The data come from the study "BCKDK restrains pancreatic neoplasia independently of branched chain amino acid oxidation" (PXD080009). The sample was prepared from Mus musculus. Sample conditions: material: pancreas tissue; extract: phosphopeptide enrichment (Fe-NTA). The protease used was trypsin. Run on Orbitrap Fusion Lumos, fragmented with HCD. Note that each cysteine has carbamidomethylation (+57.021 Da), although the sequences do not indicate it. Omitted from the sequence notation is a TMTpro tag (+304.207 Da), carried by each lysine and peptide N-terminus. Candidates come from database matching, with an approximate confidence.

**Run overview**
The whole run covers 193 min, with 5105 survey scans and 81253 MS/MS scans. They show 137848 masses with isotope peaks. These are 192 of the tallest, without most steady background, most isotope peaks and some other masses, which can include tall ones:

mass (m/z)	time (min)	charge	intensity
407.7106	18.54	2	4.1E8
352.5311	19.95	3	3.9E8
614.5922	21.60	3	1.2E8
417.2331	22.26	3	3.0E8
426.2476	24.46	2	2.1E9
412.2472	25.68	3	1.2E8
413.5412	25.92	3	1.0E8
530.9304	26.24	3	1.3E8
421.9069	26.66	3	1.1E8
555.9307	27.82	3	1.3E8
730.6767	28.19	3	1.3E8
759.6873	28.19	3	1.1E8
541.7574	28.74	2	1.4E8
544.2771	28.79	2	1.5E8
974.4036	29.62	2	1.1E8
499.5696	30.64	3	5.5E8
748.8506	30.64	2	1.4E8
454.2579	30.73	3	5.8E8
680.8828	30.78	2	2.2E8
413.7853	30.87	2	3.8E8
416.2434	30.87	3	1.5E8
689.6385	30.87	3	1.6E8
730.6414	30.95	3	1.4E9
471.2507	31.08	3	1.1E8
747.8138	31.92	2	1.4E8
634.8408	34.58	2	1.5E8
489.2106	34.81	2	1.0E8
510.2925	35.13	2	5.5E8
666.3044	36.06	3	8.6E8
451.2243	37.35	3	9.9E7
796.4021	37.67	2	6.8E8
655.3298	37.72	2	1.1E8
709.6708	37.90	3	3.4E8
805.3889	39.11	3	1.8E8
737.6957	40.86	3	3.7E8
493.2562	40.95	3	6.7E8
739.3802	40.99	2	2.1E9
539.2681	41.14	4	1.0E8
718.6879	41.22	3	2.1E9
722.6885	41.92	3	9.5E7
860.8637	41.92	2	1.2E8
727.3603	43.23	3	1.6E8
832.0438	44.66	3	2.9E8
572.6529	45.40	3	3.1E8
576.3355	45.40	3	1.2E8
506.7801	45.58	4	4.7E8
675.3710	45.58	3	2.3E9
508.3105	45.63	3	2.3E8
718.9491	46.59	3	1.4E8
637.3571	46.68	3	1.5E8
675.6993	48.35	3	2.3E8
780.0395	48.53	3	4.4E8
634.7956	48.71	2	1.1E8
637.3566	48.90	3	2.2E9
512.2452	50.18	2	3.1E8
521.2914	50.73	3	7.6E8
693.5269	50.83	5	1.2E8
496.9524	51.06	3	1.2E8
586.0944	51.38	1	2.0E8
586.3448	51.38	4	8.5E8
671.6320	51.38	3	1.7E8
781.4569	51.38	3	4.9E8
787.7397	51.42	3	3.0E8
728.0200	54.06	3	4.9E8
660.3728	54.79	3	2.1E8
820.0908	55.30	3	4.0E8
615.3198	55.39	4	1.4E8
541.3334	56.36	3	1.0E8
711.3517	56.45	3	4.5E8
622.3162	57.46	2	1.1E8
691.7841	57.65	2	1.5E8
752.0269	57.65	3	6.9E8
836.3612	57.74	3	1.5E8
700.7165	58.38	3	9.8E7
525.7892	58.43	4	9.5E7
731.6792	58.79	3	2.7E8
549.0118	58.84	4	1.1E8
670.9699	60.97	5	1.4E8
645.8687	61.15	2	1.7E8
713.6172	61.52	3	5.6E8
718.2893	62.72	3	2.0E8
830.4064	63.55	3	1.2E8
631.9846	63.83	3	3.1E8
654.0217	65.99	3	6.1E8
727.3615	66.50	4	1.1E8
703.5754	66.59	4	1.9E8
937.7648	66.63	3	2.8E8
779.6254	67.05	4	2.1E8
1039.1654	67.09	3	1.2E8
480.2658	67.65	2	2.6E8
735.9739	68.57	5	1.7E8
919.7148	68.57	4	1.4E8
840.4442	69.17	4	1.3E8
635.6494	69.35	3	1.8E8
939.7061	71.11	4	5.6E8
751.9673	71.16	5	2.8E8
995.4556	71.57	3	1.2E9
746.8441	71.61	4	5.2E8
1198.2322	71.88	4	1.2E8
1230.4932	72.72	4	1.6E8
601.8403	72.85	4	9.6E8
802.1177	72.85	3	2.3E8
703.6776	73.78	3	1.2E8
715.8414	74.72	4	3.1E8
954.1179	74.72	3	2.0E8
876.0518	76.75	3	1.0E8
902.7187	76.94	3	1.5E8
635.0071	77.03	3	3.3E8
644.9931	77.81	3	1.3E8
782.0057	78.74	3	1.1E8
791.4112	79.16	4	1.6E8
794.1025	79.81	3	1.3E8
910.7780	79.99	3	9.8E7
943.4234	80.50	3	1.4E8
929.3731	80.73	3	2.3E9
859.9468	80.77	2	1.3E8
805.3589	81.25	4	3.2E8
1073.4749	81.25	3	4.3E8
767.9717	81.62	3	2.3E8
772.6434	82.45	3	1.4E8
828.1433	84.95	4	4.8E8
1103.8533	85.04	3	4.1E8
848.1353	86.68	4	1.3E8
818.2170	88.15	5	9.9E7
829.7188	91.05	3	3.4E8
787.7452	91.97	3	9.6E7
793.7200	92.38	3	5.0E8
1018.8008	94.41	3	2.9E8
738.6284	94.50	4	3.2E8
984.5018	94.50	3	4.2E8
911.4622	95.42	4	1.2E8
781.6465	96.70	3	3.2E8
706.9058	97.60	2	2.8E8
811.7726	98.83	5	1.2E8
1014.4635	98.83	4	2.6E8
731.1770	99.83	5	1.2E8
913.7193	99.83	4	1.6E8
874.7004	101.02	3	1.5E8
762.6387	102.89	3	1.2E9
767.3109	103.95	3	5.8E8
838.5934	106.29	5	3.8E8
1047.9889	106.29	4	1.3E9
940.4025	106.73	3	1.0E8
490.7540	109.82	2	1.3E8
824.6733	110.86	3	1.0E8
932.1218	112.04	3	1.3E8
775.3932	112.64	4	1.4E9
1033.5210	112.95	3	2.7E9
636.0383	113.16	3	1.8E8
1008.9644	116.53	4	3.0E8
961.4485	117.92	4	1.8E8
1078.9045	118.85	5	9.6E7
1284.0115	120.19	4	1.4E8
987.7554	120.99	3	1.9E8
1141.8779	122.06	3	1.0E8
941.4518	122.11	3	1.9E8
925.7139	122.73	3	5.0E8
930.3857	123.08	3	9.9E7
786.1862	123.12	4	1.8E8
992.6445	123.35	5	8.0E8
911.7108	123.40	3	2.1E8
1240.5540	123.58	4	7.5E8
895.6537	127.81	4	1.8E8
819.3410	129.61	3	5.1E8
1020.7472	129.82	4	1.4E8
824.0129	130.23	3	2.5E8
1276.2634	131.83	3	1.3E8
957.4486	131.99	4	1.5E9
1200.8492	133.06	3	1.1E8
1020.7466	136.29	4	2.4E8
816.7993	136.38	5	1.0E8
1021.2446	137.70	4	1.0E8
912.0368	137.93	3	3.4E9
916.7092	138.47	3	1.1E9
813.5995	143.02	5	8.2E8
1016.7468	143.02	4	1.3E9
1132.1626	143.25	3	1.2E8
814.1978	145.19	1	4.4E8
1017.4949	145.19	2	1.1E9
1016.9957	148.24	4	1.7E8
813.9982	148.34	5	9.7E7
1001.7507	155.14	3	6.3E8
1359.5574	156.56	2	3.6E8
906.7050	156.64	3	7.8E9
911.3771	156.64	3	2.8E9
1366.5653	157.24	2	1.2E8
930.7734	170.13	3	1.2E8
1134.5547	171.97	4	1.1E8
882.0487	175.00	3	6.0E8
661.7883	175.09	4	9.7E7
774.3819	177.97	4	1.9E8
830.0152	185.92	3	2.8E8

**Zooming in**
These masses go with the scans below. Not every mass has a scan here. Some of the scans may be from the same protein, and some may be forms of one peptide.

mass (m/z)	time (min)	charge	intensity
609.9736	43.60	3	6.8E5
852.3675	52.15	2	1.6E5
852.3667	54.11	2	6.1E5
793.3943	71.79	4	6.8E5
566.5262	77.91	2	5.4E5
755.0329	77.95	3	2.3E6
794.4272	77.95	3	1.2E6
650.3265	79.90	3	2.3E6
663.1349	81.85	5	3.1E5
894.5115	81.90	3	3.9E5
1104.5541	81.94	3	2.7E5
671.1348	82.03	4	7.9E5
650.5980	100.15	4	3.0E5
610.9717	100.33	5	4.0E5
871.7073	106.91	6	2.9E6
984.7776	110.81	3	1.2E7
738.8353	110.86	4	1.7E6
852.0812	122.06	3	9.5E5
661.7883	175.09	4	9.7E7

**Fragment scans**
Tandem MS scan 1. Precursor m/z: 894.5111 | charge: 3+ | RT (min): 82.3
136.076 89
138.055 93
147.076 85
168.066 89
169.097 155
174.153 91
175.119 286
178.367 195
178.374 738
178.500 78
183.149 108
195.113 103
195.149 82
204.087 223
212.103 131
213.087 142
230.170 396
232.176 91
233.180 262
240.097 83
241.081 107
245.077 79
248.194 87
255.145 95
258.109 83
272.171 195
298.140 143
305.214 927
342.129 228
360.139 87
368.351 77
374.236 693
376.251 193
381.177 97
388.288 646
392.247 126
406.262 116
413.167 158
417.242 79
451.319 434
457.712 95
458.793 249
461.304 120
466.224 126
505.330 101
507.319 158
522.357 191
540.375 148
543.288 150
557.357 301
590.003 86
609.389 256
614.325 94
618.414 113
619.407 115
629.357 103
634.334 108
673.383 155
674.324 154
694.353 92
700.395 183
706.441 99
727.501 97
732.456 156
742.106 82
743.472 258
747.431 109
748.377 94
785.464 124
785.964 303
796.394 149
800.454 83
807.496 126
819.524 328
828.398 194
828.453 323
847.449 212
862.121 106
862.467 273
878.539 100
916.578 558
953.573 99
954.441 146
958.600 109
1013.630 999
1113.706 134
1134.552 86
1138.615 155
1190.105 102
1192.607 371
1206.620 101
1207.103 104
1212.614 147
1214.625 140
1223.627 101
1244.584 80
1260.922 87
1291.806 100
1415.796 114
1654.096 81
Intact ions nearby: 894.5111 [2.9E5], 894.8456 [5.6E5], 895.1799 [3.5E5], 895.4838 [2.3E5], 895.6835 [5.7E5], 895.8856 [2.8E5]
Identified fragments: y1 +K 451.319; y2 +A 522.357; y3 +S 609.389; y5 +PL 819.524; y6 +P 916.578; y6 2+ 458.793; y7 +P 1013.630; y7 2+ 507.319; b1 +S 392.247; y2-NH3 505.330; b4-H3PO4 629.357; b5-H3PO4 700.395; b6-H3PO4 828.453; b10-H3PO4 1138.615; b11-H3PO4 2+ 785.964; a2 461.304; internal PAAAK 743.472; intact tag 305.214
Call: SPT(+79.97)GAQPAAAKPPPLSAK - 0.55; S(+79.97)PTGAQPAAAKPPPLSAK - 0.45

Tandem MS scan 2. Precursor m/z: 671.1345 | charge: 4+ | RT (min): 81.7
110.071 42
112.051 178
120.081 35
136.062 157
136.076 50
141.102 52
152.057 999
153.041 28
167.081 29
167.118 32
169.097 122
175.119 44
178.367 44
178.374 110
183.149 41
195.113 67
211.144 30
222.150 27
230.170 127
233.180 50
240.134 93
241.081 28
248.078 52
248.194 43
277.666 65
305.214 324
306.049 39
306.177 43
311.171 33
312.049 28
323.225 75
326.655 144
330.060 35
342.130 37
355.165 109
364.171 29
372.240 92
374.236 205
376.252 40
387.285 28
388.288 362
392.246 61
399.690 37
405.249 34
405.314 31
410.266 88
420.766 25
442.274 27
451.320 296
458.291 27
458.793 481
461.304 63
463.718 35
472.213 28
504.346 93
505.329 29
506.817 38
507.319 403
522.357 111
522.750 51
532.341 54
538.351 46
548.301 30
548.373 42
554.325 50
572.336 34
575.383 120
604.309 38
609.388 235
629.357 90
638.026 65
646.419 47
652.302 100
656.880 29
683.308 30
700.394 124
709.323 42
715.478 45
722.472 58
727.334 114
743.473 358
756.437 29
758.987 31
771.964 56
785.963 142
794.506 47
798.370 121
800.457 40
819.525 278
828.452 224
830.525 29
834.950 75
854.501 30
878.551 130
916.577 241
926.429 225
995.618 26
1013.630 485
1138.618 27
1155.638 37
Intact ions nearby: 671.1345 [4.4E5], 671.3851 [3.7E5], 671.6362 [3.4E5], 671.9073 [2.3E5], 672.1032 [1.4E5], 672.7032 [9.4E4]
Identified fragments: y1 +K 451.320; y2 +A 522.357; y3 +S 609.388; y4 +L 722.472; y5 +P 819.525; y5 2+ 410.266; y6 +P 916.577; y6 2+ 458.793; y7 +P 1013.630; y7 2+ 507.319; y9 2+ +AK 758.987; y10 2+ +A 794.506; y12 2+ +PA 878.551; b1 +S(+79.97) 472.213; b4 +PTG 727.334; b5 +A 798.370; b6 +Q 926.429; b11 2+ 834.950; y2-H2O 504.346; y2-NH3 505.329; y7-H2O 995.618; b3-H3PO4 572.336; b3-H2O 652.302; b4-H3PO4 629.357; b4-H2O 709.323; b5-H3PO4 700.394; b6-H3PO4 828.452; b10-H3PO4 1138.618; b11-H3PO4 2+ 785.963; internal PA-CO 141.102; internal PP-CO 167.118; internal PA 169.097; internal PL-CO 183.149; internal PP 195.113; internal PL 211.144; internal PAA 240.134; internal PAAA 311.171; internal PPPL 405.249; internal AAK 575.383; internal AAAK 646.419; internal PAAAK 743.473; intact tag 305.214
Call: S(+79.97)PTGAQPAAAKPPPLSAK - 0.98

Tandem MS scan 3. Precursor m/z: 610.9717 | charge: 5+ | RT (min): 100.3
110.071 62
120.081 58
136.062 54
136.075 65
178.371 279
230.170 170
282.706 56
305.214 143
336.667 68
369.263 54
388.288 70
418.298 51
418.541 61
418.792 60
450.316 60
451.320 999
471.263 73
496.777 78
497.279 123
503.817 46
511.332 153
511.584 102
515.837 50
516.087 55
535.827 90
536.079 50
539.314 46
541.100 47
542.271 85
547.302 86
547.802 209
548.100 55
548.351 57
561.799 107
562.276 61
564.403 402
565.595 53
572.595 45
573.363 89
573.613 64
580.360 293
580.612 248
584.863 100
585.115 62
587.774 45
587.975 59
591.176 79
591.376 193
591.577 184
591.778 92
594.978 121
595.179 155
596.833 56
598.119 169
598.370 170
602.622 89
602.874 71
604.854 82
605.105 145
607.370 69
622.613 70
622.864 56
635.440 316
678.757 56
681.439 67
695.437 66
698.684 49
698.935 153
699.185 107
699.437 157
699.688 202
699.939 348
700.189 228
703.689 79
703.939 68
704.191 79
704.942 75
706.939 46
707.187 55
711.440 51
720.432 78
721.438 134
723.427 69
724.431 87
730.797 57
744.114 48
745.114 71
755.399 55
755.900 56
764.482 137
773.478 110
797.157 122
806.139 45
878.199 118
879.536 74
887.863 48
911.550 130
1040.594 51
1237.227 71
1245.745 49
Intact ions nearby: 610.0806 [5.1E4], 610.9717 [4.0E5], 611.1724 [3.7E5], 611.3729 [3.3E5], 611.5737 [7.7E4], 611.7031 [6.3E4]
Identified fragments: none
Call: unknown

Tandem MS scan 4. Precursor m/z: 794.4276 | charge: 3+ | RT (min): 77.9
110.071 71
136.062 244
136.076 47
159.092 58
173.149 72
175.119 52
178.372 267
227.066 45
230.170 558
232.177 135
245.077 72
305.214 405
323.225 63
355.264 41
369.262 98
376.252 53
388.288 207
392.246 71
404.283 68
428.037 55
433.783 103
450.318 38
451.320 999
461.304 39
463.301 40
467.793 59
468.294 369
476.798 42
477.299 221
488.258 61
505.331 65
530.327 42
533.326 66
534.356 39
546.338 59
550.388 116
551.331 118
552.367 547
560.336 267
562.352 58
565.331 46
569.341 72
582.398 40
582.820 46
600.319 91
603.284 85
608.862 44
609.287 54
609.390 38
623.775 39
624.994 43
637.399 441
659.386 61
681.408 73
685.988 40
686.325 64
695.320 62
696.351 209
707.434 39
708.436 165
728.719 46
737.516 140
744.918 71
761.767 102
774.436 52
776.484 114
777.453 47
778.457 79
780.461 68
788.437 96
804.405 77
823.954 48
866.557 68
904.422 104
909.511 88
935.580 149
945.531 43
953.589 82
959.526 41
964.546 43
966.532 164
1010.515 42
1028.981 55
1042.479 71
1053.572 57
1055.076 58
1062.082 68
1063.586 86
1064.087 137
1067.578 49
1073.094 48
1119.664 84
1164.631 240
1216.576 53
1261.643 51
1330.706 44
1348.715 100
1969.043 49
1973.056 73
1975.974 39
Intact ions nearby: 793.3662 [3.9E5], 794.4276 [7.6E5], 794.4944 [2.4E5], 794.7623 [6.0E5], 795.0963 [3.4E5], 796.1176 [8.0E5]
Identified fragments: y1 +K 451.320; y2 +W 637.399; y3 +A 708.436; y5 +NS 909.511; y6 +G 966.532; y7 +T 1067.578; y8 +P 1164.631; y8 2+ 582.820; b1 +K 737.516; b1 2+ 369.262; b2 +E 866.557; b2 2+ 433.783; b3 +S 953.589; b3 2+ 477.299; y4-H2O 777.453; y10-H3PO4 1330.706; b3-H2O 935.580; b3-H2O 2+ 468.294; b5-H3PO4 1119.664; b5-H3PO4 2+ 560.336; b5-H2O 2+ 600.319; b6-H3PO4 2+ 608.862; b7-H3PO4 2+ 659.386; b9-H3PO4 2+ 744.918; b11-H3PO4 2+ 823.954; precursor-H3PO4 3+ 761.767; Imm-W 159.092; intact tag 305.214
Call: KESPS(+79.97)PTGNSAWK - 0.75; KES(+79.97)PSPTGNSAWK - 0.20

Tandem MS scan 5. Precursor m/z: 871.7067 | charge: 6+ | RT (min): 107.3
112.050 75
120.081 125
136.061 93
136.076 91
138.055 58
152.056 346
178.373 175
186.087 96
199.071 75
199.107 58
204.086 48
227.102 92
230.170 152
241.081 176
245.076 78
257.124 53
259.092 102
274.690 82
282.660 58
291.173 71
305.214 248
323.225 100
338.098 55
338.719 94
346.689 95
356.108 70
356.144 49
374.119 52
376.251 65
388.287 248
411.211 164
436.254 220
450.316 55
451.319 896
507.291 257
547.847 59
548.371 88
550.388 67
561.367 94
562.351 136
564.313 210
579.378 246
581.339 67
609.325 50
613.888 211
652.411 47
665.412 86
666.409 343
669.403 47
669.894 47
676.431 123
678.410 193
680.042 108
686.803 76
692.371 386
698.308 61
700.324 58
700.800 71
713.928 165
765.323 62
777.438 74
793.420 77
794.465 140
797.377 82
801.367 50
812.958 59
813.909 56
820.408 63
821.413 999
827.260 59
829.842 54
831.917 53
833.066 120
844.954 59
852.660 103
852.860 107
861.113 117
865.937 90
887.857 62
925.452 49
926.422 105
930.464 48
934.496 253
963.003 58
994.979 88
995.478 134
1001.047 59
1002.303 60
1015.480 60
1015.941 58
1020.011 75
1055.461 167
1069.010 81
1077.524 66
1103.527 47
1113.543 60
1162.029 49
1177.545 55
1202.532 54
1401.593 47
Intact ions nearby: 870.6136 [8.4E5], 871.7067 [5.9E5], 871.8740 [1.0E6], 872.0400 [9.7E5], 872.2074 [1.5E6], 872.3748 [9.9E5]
Identified fragments: y1 +K 451.319; y2 +Q 579.378; y3 +S 666.409; y4 +Q 794.465; y5 2+ +K 613.888; y6 2+ +E 678.410; y7 2+ +A 713.928; b1 +M 436.254; b2 +A 507.291; b3 +G 564.313; b4 +Q 692.371; b5 +E 821.413; b6 +I 934.496; b13 2+ 865.937; b14 2+ +E 930.464; b15 2+ +E 994.979; y2-H2O 561.367; y2-NH3 562.351; y4-NH3 777.438; y6-H2O 2+ 669.403; y6-NH3 2+ 669.894; y9-H3PO4 2+ 812.958; y15-H3PO4 2+ 1162.029; a5 793.420; internal GQ 186.087; internal PE-CO 199.107; internal PE 227.102; internal EE-H2O 241.081; internal ED 245.076; internal AGQ 257.124; internal EE 259.092; internal EED-H2O 356.108; internal PEE 356.144; internal EED 374.119; internal PEEGRE 698.308; Imm-F 120.081; intact tag 305.214; b15 2+ isotope 995.478
Call: MAGQEIPEEGREVEEFS(+79.97)EEEDADDS(+79.97)DDS(+79.97)EAEKQSQK - 0.85

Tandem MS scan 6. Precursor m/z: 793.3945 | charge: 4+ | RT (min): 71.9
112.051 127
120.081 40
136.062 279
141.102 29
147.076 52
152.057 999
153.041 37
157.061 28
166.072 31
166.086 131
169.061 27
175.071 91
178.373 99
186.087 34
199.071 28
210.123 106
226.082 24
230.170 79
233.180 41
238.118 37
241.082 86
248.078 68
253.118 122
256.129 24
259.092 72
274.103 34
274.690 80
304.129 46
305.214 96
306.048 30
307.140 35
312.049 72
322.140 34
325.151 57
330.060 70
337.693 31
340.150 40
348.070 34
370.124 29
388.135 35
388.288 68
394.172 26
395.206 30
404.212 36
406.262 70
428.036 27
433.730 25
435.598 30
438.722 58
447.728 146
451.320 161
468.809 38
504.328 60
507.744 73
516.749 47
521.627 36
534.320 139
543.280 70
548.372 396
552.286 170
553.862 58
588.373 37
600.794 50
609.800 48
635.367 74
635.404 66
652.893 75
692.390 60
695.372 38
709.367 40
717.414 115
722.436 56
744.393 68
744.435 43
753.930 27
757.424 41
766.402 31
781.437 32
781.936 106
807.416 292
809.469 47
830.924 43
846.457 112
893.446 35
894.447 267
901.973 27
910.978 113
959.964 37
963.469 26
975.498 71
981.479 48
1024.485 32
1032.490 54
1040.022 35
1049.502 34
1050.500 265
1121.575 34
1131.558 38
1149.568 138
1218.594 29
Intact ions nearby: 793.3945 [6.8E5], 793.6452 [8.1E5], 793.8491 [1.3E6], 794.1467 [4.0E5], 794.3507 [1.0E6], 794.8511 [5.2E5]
Identified fragments: y1 +K 451.320; y2 +P 548.372; y2 2+ 274.690; y3 +S 635.404; y4 +S 722.436; y5 +S 809.469; b3 2+ +KAQ 468.809; b4 2+ +A 504.328; b5 2+ +V 553.862; b8 2+ +S(+79.97)EE 766.402; b9 2+ +E 830.924; b11 2+ +EE 959.964; b12 2+ +E 1024.485; b6-H3PO4 2+ 588.373; b7-H3PO4 2+ 652.893; b8-H3PO4 2+ 717.414; b9-H3PO4 2+ 781.936; b10-H3PO4 2+ 846.457; b11-H3PO4 2+ 910.978; b12-H3PO4 2+ 975.498; b13-H3PO4 2+ 1040.022; internal EEE-H2O 370.124; internal EEE 388.135; intact tag 305.214
Call: KAQAVS(+79.97)EEEEEEEGQSSSPK - 0.99

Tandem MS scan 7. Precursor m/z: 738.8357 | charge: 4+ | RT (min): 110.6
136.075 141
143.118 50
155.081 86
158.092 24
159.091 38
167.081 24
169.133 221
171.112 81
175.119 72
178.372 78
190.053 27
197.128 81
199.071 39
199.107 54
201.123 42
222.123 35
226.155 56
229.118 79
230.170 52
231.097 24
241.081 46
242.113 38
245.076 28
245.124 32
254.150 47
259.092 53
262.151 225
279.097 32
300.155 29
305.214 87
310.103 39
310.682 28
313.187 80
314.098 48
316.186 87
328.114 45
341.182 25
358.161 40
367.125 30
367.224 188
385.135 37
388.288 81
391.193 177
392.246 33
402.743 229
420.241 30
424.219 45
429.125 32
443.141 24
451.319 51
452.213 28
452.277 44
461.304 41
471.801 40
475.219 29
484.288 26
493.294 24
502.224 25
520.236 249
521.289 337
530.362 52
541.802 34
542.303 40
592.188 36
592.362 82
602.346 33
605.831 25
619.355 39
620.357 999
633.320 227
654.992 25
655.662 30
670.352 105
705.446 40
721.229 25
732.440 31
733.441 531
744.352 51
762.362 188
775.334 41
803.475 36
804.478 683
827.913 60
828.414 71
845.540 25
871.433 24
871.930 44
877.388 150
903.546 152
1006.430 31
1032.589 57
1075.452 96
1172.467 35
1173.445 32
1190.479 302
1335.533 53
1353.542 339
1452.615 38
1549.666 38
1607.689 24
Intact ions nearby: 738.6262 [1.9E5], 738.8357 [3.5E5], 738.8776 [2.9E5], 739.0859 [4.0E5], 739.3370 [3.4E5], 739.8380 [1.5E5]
Identified fragments: y1 +R 175.119; y2 +S 262.151; y3 +E 391.193; y4 +E 520.236; y5 +L 633.320; y6 +E 762.362; y7 +D 877.388; y8 +E 1006.430; b1 +S 392.246; b2 +E 521.289; b3 +V 620.357; b4 +I 733.441; b5 +A 804.478; b6 +V 903.546; b7 +E 1032.589; y1-NH3 158.092; y2-NH3 245.124; y4-H2O 502.224; y6-H2O 744.352; y9-H3PO4 1075.452; y10-H3PO4 1190.479; y11-H3PO4 1353.542; y12-H3PO4 1452.615; y13-H3PO4 1549.666; y13-H3PO4 2+ 775.334; b3-H2O 602.346; a2 493.294; a3 592.362; a4 705.446; internal AV-CO 143.118; internal GP 155.081; internal PV-CO 169.133; internal AV 171.112; internal PV 197.128; internal EV-CO 201.123; internal EV 229.118; internal EE-CO 231.097; internal EE-H2O 241.081; internal SGP 242.113; internal ED 245.076; internal GPV 254.150; internal EE 259.092; internal YD 279.097; internal AVE 300.155; internal SGPV 341.182; internal VEE 358.161; internal PVYD 475.219; Imm-Y 136.075; intact tag 305.214
Call: SEVIAVEESGPVYDS(+79.97)EDELEESR - 0.99

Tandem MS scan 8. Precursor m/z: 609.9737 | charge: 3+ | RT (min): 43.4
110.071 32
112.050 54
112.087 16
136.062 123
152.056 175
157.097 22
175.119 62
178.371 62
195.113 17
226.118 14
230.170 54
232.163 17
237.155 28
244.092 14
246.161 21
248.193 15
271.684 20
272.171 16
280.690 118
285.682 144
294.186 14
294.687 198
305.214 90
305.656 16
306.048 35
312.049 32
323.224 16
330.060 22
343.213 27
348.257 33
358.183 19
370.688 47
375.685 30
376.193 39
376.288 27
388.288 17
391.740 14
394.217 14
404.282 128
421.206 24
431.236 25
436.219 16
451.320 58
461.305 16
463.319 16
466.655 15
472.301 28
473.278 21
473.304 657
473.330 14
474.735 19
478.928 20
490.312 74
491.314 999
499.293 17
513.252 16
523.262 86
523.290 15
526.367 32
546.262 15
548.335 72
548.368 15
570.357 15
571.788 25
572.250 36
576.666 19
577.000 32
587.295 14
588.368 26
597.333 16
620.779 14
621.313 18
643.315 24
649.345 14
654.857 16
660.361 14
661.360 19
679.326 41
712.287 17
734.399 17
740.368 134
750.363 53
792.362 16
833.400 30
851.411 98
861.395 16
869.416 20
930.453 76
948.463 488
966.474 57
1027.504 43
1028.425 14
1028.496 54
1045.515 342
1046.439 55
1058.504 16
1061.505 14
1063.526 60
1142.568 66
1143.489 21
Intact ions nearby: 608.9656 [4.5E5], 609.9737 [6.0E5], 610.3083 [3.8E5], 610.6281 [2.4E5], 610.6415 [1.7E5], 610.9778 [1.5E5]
Identified fragments: y1 +R 175.119; y3 +SN 376.193; y4 +H 513.252; y5 2+ +P 305.656; y9 1046.439; y10 +P 1143.489; y10 2+ 572.250; y11 2+ +P 620.779; b1 +V 404.282; b2 +S 491.314; b3 +P 588.368; y3-H2O 358.183; y6-H3PO4 679.326; y7-H3PO4 750.363; y7-H3PO4 2+ 375.685; y8-H3PO4 851.411; y9-H3PO4 948.463; y9-H2O 1028.425; y9-H3PO4 2+ 474.735; y10-H3PO4 1045.515; y10-H3PO4 2+ 523.262; y11-H3PO4 1142.568; y11-H3PO4 2+ 571.788; b2-H2O 473.304; b3-H2O 570.357; a1 376.288; a2 463.319; internal PP 195.113; Imm-H 110.071; Imm-R-NH3 112.087; intact tag 305.214
Call: VSPPPPTAS(+79.97)PHSNR - 0.99

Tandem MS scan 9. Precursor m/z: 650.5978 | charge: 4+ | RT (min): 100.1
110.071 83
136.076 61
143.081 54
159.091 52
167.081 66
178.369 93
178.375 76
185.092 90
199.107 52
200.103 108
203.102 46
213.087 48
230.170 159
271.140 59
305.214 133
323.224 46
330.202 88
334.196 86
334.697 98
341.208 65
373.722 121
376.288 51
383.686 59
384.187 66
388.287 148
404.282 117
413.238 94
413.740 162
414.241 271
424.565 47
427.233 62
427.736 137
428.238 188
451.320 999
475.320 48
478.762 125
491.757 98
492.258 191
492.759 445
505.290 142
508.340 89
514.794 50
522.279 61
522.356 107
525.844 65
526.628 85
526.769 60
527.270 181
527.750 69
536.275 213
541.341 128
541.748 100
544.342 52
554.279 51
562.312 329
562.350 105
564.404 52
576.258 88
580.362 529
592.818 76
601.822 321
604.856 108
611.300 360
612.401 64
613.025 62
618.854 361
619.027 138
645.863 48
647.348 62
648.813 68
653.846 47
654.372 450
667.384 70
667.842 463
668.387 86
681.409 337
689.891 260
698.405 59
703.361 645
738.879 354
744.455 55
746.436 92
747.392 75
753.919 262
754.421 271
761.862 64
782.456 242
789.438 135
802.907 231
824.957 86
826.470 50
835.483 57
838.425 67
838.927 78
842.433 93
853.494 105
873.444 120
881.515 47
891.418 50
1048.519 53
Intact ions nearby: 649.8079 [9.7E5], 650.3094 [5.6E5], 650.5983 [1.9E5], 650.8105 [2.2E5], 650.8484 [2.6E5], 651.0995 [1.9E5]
Identified fragments: y1 +K 451.320; y2 +E 580.362; y3 +T 681.409; y3 2+ 341.208; y4 +T 782.456; y5 +A 853.494; y8 2+ +QAA 562.312; y11 2+ +LAA 689.891; b2 +GI 475.320; b5 +S(+79.97)LS 842.433; b7 2+ +HQ 554.279; b8 2+ +N 611.300; b9 2+ +L 667.842; b10 2+ +A 703.361; b11 2+ +A 738.879; b12 2+ +Q 802.907; b13 2+ +A 838.425; y2-H2O 562.350; y5-H2O 835.483; b3-H3PO4 544.342; b5-H3PO4 744.455; b6-H3PO4 881.515; b7-H3PO4 2+ 505.290; b9-H3PO4 2+ 618.854; b10-H3PO4 2+ 654.372; b12-H3PO4 2+ 753.919; b13-H3PO4 2+ 789.438; b14-H3PO4 2+ 824.957; internal AA 143.081; internal TT-H2O 185.092; internal AQ 200.103; internal TT 203.102; internal AAQ 271.140; Imm-H 110.071; intact tag 305.214; b12-H3PO4 2+ isotope 754.421; b13 2+ isotope 838.927
Call: GIS(+79.97)LSHQNLAAQAAATTEK - 0.75; GISLS(+79.97)HQNLAAQAAATTEK - 0.25

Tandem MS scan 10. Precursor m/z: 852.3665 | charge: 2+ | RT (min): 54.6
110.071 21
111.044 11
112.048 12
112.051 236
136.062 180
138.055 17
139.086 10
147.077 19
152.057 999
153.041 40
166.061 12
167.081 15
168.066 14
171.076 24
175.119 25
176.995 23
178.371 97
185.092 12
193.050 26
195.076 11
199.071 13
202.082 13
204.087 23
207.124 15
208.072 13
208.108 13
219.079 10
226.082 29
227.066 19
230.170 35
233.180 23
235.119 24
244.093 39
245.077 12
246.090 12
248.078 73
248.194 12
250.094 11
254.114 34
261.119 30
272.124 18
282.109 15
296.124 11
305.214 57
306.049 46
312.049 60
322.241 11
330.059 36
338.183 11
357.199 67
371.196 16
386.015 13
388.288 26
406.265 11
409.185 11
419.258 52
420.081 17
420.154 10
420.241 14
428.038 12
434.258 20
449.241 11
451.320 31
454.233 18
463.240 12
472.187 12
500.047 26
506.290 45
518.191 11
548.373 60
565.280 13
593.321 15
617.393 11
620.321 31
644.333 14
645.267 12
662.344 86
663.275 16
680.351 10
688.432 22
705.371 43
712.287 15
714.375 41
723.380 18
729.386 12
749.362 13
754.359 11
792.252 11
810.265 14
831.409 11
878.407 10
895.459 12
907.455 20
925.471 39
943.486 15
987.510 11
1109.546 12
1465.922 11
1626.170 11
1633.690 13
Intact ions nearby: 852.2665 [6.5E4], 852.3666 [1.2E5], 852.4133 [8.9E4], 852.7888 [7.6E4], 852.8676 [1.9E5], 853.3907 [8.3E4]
Identified fragments: y1 +Q 147.077; y2 +N 261.119; y6 663.275; b1 +N 419.258; b2 +S 506.290; b3 +S 593.321; b4 +S 680.351; y2-NH3 244.093; y6-H2O 645.267; b4-H2O 662.344; b7-H3PO4 943.486; intact tag 305.214
Call: NSSSPPS(+79.97)PSSMNQ - 0.80

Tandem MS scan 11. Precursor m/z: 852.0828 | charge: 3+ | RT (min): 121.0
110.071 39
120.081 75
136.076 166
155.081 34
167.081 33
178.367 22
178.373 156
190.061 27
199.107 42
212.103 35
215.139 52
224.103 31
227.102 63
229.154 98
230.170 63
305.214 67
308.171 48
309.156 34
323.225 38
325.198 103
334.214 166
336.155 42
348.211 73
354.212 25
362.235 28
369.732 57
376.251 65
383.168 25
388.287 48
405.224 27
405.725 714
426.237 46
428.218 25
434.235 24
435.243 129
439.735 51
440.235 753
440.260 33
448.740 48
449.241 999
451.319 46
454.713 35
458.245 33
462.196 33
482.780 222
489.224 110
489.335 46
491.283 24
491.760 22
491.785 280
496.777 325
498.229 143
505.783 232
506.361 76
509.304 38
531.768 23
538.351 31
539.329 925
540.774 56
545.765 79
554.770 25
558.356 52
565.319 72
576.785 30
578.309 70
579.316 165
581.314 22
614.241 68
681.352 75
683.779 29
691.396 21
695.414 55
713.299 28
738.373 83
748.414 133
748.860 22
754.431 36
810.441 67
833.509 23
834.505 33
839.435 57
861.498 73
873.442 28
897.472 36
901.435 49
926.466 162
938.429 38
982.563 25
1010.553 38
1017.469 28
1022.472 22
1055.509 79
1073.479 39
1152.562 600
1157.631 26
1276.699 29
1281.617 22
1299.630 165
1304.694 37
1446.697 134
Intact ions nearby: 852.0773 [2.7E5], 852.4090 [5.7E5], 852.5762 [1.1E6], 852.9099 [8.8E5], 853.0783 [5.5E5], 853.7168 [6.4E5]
Identified fragments: y2 +PV 215.139; y5 +PAR 539.329; y8 +GQD 839.435; y9 +S 926.466; y10 +E 1055.509; y11 +P 1152.562; y11 2+ 576.785; y12 +F 1299.630; y13 +F 1446.697; b1 +A 376.251; b2 +L 489.335; b5 2+ +S(+79.97)HD 454.713; b6 2+ +S 498.229; b7 2+ +I 554.770; y3-NH3 354.212; y12-H2O 1281.617; b3-H3PO4 558.356; b4-H3PO4 695.414; b4-H3PO4 2+ 348.211; b5-H3PO4 810.441; b5-H3PO4 2+ 405.725; b6-H3PO4 897.472; b6-H3PO4 2+ 449.241; b6-H2O 2+ 489.224; b7-H3PO4 1010.553; b7-H3PO4 2+ 505.783; b7-H2O 2+ 545.765; b8-H3PO4 1157.631; b8-H3PO4 2+ 579.316; b9-H3PO4 1304.694; internal PE-CO 199.107; internal PE 227.102; internal PAR 325.198; internal PESGQD 614.241; Imm-H 110.071; Imm-F 120.081; intact tag 305.214
Call: ALS(+79.97)HDSIFFPESGQDPARPV - 0.99

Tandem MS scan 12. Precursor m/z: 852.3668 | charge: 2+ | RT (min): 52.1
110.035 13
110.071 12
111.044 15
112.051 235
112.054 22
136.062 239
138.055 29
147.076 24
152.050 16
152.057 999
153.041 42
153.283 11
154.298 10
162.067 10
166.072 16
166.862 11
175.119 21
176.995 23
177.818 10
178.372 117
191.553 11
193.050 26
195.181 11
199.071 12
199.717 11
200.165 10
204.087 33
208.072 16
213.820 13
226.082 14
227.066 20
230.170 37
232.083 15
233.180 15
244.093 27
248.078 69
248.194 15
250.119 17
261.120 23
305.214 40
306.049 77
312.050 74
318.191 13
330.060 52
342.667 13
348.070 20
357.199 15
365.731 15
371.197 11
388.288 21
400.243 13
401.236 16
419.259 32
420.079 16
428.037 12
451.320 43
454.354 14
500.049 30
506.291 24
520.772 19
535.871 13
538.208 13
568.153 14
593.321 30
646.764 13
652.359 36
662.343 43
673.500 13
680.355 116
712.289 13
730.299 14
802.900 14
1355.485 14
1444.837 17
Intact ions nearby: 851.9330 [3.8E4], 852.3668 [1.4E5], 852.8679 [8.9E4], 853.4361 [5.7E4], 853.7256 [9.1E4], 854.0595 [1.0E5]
Identified fragments: y1 +Q 147.076; y2 +N 261.120; b1 +N 419.259; b2 +S 506.291; b3 +S 593.321; b4 +S 680.355; y2-NH3 244.093; b4-H2O 662.343; a4 652.359; intact tag 305.214
Call: NSSSPPS(+79.97)PSSMNQ - 0.65

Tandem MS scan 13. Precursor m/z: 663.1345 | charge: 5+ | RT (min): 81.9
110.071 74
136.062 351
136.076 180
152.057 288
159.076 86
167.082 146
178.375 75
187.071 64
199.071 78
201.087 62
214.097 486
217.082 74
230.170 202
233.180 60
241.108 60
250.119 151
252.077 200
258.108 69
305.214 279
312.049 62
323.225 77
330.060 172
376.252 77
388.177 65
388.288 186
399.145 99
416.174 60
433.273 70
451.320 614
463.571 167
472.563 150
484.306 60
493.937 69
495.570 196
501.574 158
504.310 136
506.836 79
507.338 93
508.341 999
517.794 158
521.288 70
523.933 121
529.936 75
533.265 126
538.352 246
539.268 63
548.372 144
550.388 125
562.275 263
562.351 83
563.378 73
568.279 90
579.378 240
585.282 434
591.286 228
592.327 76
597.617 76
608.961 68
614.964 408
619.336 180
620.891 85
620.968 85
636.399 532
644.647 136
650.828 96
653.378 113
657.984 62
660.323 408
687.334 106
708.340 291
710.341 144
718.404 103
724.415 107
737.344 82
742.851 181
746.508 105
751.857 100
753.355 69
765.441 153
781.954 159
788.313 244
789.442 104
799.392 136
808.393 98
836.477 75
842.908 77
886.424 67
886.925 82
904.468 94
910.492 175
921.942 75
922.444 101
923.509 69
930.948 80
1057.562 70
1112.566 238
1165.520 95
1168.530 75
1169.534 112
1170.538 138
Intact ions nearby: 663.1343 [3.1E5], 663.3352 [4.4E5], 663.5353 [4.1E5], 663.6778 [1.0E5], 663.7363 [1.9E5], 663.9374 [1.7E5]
Identified fragments: y1 +K 451.320; y2 +G 508.341; y3 +A 579.378; y4 +G 636.399; y5 +E 765.441; y6 +A 836.477; y7 +S 923.509; b1 +A 376.252; b2 +Q 504.310; b9 2+ 650.828; b10 2+ +D 708.340; b10 3+ 472.563; b11 2+ +S 751.857; b11 3+ 501.574; b12 2+ +L 808.393; b12 3+ 539.268; b13 3+ +S 568.279; b15 2+ +SA 930.948; b15 3+ 620.968; b16 3+ +A 644.647; b18 3+ +GA 687.334; y3-NH3 562.351; b7-H3PO4 2+ 517.794; b11-H2O 2+ 742.851; b12-H2O 2+ 799.392; b13-H2O 2+ 842.908; b14-H2O 2+ 886.424; b14-NH3 2+ 886.925; b15-H2O 2+ 921.942; b15-NH3 2+ 922.444; internal AEG 258.108; Imm-H 110.071; intact tag 305.214
Call: AQPAHRS(+79.97)PADSLSSAAGASELSAEGAGK - 0.99

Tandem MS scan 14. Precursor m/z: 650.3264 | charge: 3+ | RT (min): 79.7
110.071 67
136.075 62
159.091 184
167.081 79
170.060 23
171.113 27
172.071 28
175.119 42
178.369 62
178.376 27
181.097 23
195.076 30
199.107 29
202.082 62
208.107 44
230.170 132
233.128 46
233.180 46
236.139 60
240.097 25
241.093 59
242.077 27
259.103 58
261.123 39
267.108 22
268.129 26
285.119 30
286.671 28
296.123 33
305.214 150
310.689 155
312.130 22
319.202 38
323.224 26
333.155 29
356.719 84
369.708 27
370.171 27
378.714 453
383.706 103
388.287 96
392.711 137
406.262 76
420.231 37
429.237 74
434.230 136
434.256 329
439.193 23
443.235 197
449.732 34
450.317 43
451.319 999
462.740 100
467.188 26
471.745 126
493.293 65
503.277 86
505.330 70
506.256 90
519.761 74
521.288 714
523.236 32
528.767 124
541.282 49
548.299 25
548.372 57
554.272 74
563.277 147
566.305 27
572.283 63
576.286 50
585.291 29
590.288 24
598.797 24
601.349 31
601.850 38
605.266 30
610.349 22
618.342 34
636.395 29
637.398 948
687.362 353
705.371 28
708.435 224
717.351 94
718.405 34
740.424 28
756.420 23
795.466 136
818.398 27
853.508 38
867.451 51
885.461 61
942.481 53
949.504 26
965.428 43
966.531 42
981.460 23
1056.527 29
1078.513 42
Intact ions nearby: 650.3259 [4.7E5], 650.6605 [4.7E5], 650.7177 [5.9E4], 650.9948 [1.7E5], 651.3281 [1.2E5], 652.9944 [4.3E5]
Identified fragments: y1 +K 451.319; y2 +W 637.398; y2 2+ 319.202; y3 +A 708.435; y4 +S 795.466; y6 +GN 966.531; b1 +E 434.256; b2 +S 521.288; b3 +P 618.342; y2-NH3 2+ 310.689; y6-NH3 949.504; b2-H2O 503.277; b4-H3PO4 687.362; b6-H3PO4 885.461; b6-H2O 965.428; b7-H3PO4 942.481; b8-H3PO4 1056.527; a1 406.262; a2 493.293; internal PT-CO 171.113; internal GN 172.071; internal PT-H2O 181.097; internal PT 199.107; internal NS 202.082; internal GNS-H2O 241.093; internal GNS 259.103; internal PTGN 370.171; Imm-W 159.091; intact tag 305.214
Call: ESPS(+79.97)PTGNSAWK - 0.95

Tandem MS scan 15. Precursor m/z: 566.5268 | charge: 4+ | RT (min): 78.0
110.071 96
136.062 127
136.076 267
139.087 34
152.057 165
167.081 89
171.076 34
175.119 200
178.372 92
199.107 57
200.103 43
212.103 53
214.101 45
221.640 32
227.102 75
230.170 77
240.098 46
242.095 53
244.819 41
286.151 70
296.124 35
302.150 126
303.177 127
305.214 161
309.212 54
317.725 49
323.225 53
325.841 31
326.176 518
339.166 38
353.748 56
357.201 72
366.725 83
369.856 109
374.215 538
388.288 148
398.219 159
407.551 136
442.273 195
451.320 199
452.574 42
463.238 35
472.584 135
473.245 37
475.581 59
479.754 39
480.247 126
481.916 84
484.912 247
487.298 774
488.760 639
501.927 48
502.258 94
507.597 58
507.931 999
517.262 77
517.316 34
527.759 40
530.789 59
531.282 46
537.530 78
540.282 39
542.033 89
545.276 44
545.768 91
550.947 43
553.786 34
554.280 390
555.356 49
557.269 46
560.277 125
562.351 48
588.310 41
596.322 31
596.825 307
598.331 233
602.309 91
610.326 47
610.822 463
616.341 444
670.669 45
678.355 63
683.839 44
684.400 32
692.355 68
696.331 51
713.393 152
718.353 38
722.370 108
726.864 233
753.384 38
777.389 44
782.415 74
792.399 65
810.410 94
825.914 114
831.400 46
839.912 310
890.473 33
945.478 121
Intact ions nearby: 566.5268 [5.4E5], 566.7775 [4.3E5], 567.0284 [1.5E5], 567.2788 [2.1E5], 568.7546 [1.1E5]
Identified fragments: y1 +R 175.119; y2 +Q 303.177; y3 +A 374.215; y4 +L 487.298; y5 +E 616.341; y6 +P 713.393; y6 2+ 357.201; b2 2+ +RR 309.212; b3 2+ +D 366.725; b3 3+ 244.819; b5 2+ +ED 488.760; b5 3+ 326.176; b6 2+ +M 554.280; b6 3+ 369.856; b7 2+ +L 610.822; b7 3+ 407.551; b8 2+ +Y 692.355; y2-NH3 286.151; y5-H2O 598.331; y7-H3PO4 782.415; y8-H3PO4 945.478; y8-H3PO4 2+ 473.245; b5-H2O 2+ 479.754; b5-NH3 2+ 480.247; b6-H2O 2+ 545.276; b6-NH3 2+ 545.768; b7-NH3 2+ 602.309; b8-NH3 2+ 683.839; b9-H3PO4 2+ 726.864; b11-H3PO4 2+ 839.912; precursor-H3PO4 4+ 542.033; internal PE-CO 199.107; internal AQ 200.103; internal PE 227.102; Imm-Y 136.076; intact tag 305.214
Call: RRDEDMLYS(+79.97)PELAQR - 0.99

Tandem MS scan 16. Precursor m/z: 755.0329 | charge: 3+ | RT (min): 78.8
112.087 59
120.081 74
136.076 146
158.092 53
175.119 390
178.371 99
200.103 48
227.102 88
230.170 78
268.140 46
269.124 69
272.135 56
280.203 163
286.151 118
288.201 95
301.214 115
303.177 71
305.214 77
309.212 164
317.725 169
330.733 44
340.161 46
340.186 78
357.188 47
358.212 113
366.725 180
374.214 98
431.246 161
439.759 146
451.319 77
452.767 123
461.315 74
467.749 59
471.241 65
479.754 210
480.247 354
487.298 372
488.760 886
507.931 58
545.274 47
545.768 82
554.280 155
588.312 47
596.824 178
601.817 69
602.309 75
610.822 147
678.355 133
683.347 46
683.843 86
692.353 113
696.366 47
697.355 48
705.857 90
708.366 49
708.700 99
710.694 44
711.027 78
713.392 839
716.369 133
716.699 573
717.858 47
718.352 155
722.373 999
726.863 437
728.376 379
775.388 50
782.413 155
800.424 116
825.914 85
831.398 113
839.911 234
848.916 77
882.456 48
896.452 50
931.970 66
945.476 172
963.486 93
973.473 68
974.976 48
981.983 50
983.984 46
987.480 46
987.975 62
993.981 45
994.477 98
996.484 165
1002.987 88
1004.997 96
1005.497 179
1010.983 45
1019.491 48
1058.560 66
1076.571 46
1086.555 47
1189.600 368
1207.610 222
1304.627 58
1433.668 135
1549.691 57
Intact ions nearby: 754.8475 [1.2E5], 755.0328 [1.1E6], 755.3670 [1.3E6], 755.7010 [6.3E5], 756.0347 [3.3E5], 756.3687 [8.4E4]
Same neutral mass as scan 15, at another charge. Recurring here: that scan's b6 2+, b7 2+, b8 2+, y1, y2, y3, y4 and y6.
Identified fragments: y1 +R 175.119; y2 +Q 303.177; y3 +A 374.214; y4 +L 487.298; y6 +PE 713.392; b1 +R 461.315; b2 2+ +R 309.212; b3 2+ +D 366.725; b4 2+ +E 431.246; b5 2+ +D 488.760; b6 2+ +M 554.280; b7 2+ +L 610.822; b8 2+ +Y 692.353; y1-NH3 158.092; y2-NH3 286.151; y3-NH3 357.188; y6-NH3 696.366; y7-H3PO4 782.413; y8-H3PO4 945.476; y9-H3PO4 1058.560; y10-H3PO4 1189.600; y11-H3PO4 1304.627; y12-H3PO4 1433.668; b3-NH3 2+ 358.212; b5-H2O 2+ 479.754; b5-NH3 2+ 480.247; b6-H2O 2+ 545.274; b6-NH3 2+ 545.768; b7-H2O 2+ 601.817; b7-NH3 2+ 602.309; b8-H2O 2+ 683.347; b8-NH3 2+ 683.843; b9-H3PO4 2+ 726.863; b10-H3PO4 2+ 775.388; b11-H3PO4 2+ 839.911; b12-H3PO4 2+ 896.452; b13-H3PO4 2+ 931.970; precursor-H3PO4 3+ 722.373; internal AQ 200.103; internal PE 227.102; internal RD 272.135; internal PEL 340.186; Imm-R-NH3 112.087; Imm-Y 136.076; intact tag 305.214
Call: RRDEDMLYS(+79.97)PELAQR - 0.99

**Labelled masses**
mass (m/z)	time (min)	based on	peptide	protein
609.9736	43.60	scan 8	VSPPPPTAS(+79.97)PHSNR	Irf2bp2
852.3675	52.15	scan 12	NSSSPPS(+79.97)PSSMNQ (uncertain)	Irf2bp2, if the peptide is right
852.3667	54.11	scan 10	NSSSPPS(+79.97)PSSMNQ (uncertain)	Irf2bp2, if the peptide is right
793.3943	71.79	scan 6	KAQAVS(+79.97)EEEEEEEGQSSSPK	Ddx24
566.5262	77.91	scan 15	RRDEDMLYS(+79.97)PELAQR	Wbp11
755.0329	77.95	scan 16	RRDEDMLYS(+79.97)PELAQR	Wbp11
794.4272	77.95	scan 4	KESPS(+79.97)PTGNSAWK (site uncertain)	Cracdl
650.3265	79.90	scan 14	ESPS(+79.97)PTGNSAWK	Cracdl
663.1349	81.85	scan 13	AQPAHRS(+79.97)PADSLSSAAGASELSAEGAGK	Irf2bp2
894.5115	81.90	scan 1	SPT(+79.97)GAQPAAAKPPPLSAK (site uncertain)	Irf2bp2
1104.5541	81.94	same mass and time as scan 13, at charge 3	AQPAHRS(+79.97)PADSLSSAAGASELSAEGAGK	Irf2bp2
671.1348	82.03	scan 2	S(+79.97)PTGAQPAAAKPPPLSAK	Irf2bp2
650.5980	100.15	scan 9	GIS(+79.97)LSHQNLAAQAAATTEK (site uncertain)	a variant or close relative of Cracdl
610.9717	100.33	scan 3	not assigned	-
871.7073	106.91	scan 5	MAGQEIPEEGREVEEFS(+79.97)EEEDADDS(+79.97)DDS(+79.97)EAEKQSQK	Wbp11
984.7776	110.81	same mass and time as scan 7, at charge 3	SEVIAVEESGPVYDS(+79.97)EDELEESR	Cracdl
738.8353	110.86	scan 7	SEVIAVEESGPVYDS(+79.97)EDELEESR	Cracdl
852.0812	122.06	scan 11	ALS(+79.97)HDSIFFPESGQDPARPV	Cracdl
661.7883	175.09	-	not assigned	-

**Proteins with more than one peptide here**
- Scans 1, 2, 8 and 13: 3 peptides of Interferon regulatory factor 2-binding protein 2 (Irf2bp2, E9Q1P8). These scans cover residues 71-88, 244-271 and 381-394 of its 570 residues. Scans 10 and 12 may belong here too.
- Scans 4, 7, 9, 11 and 14: 5 peptides of Capping protein inhibiting regulator of actin like (Cracdl, E9Q3M9) or of its close relatives.
- Scans 5, 15 and 16: 2 peptides of WW domain-binding protein 11 (Wbp11, Q923D5). These scans cover residues 229-243 and 337-372 of its 641 residues.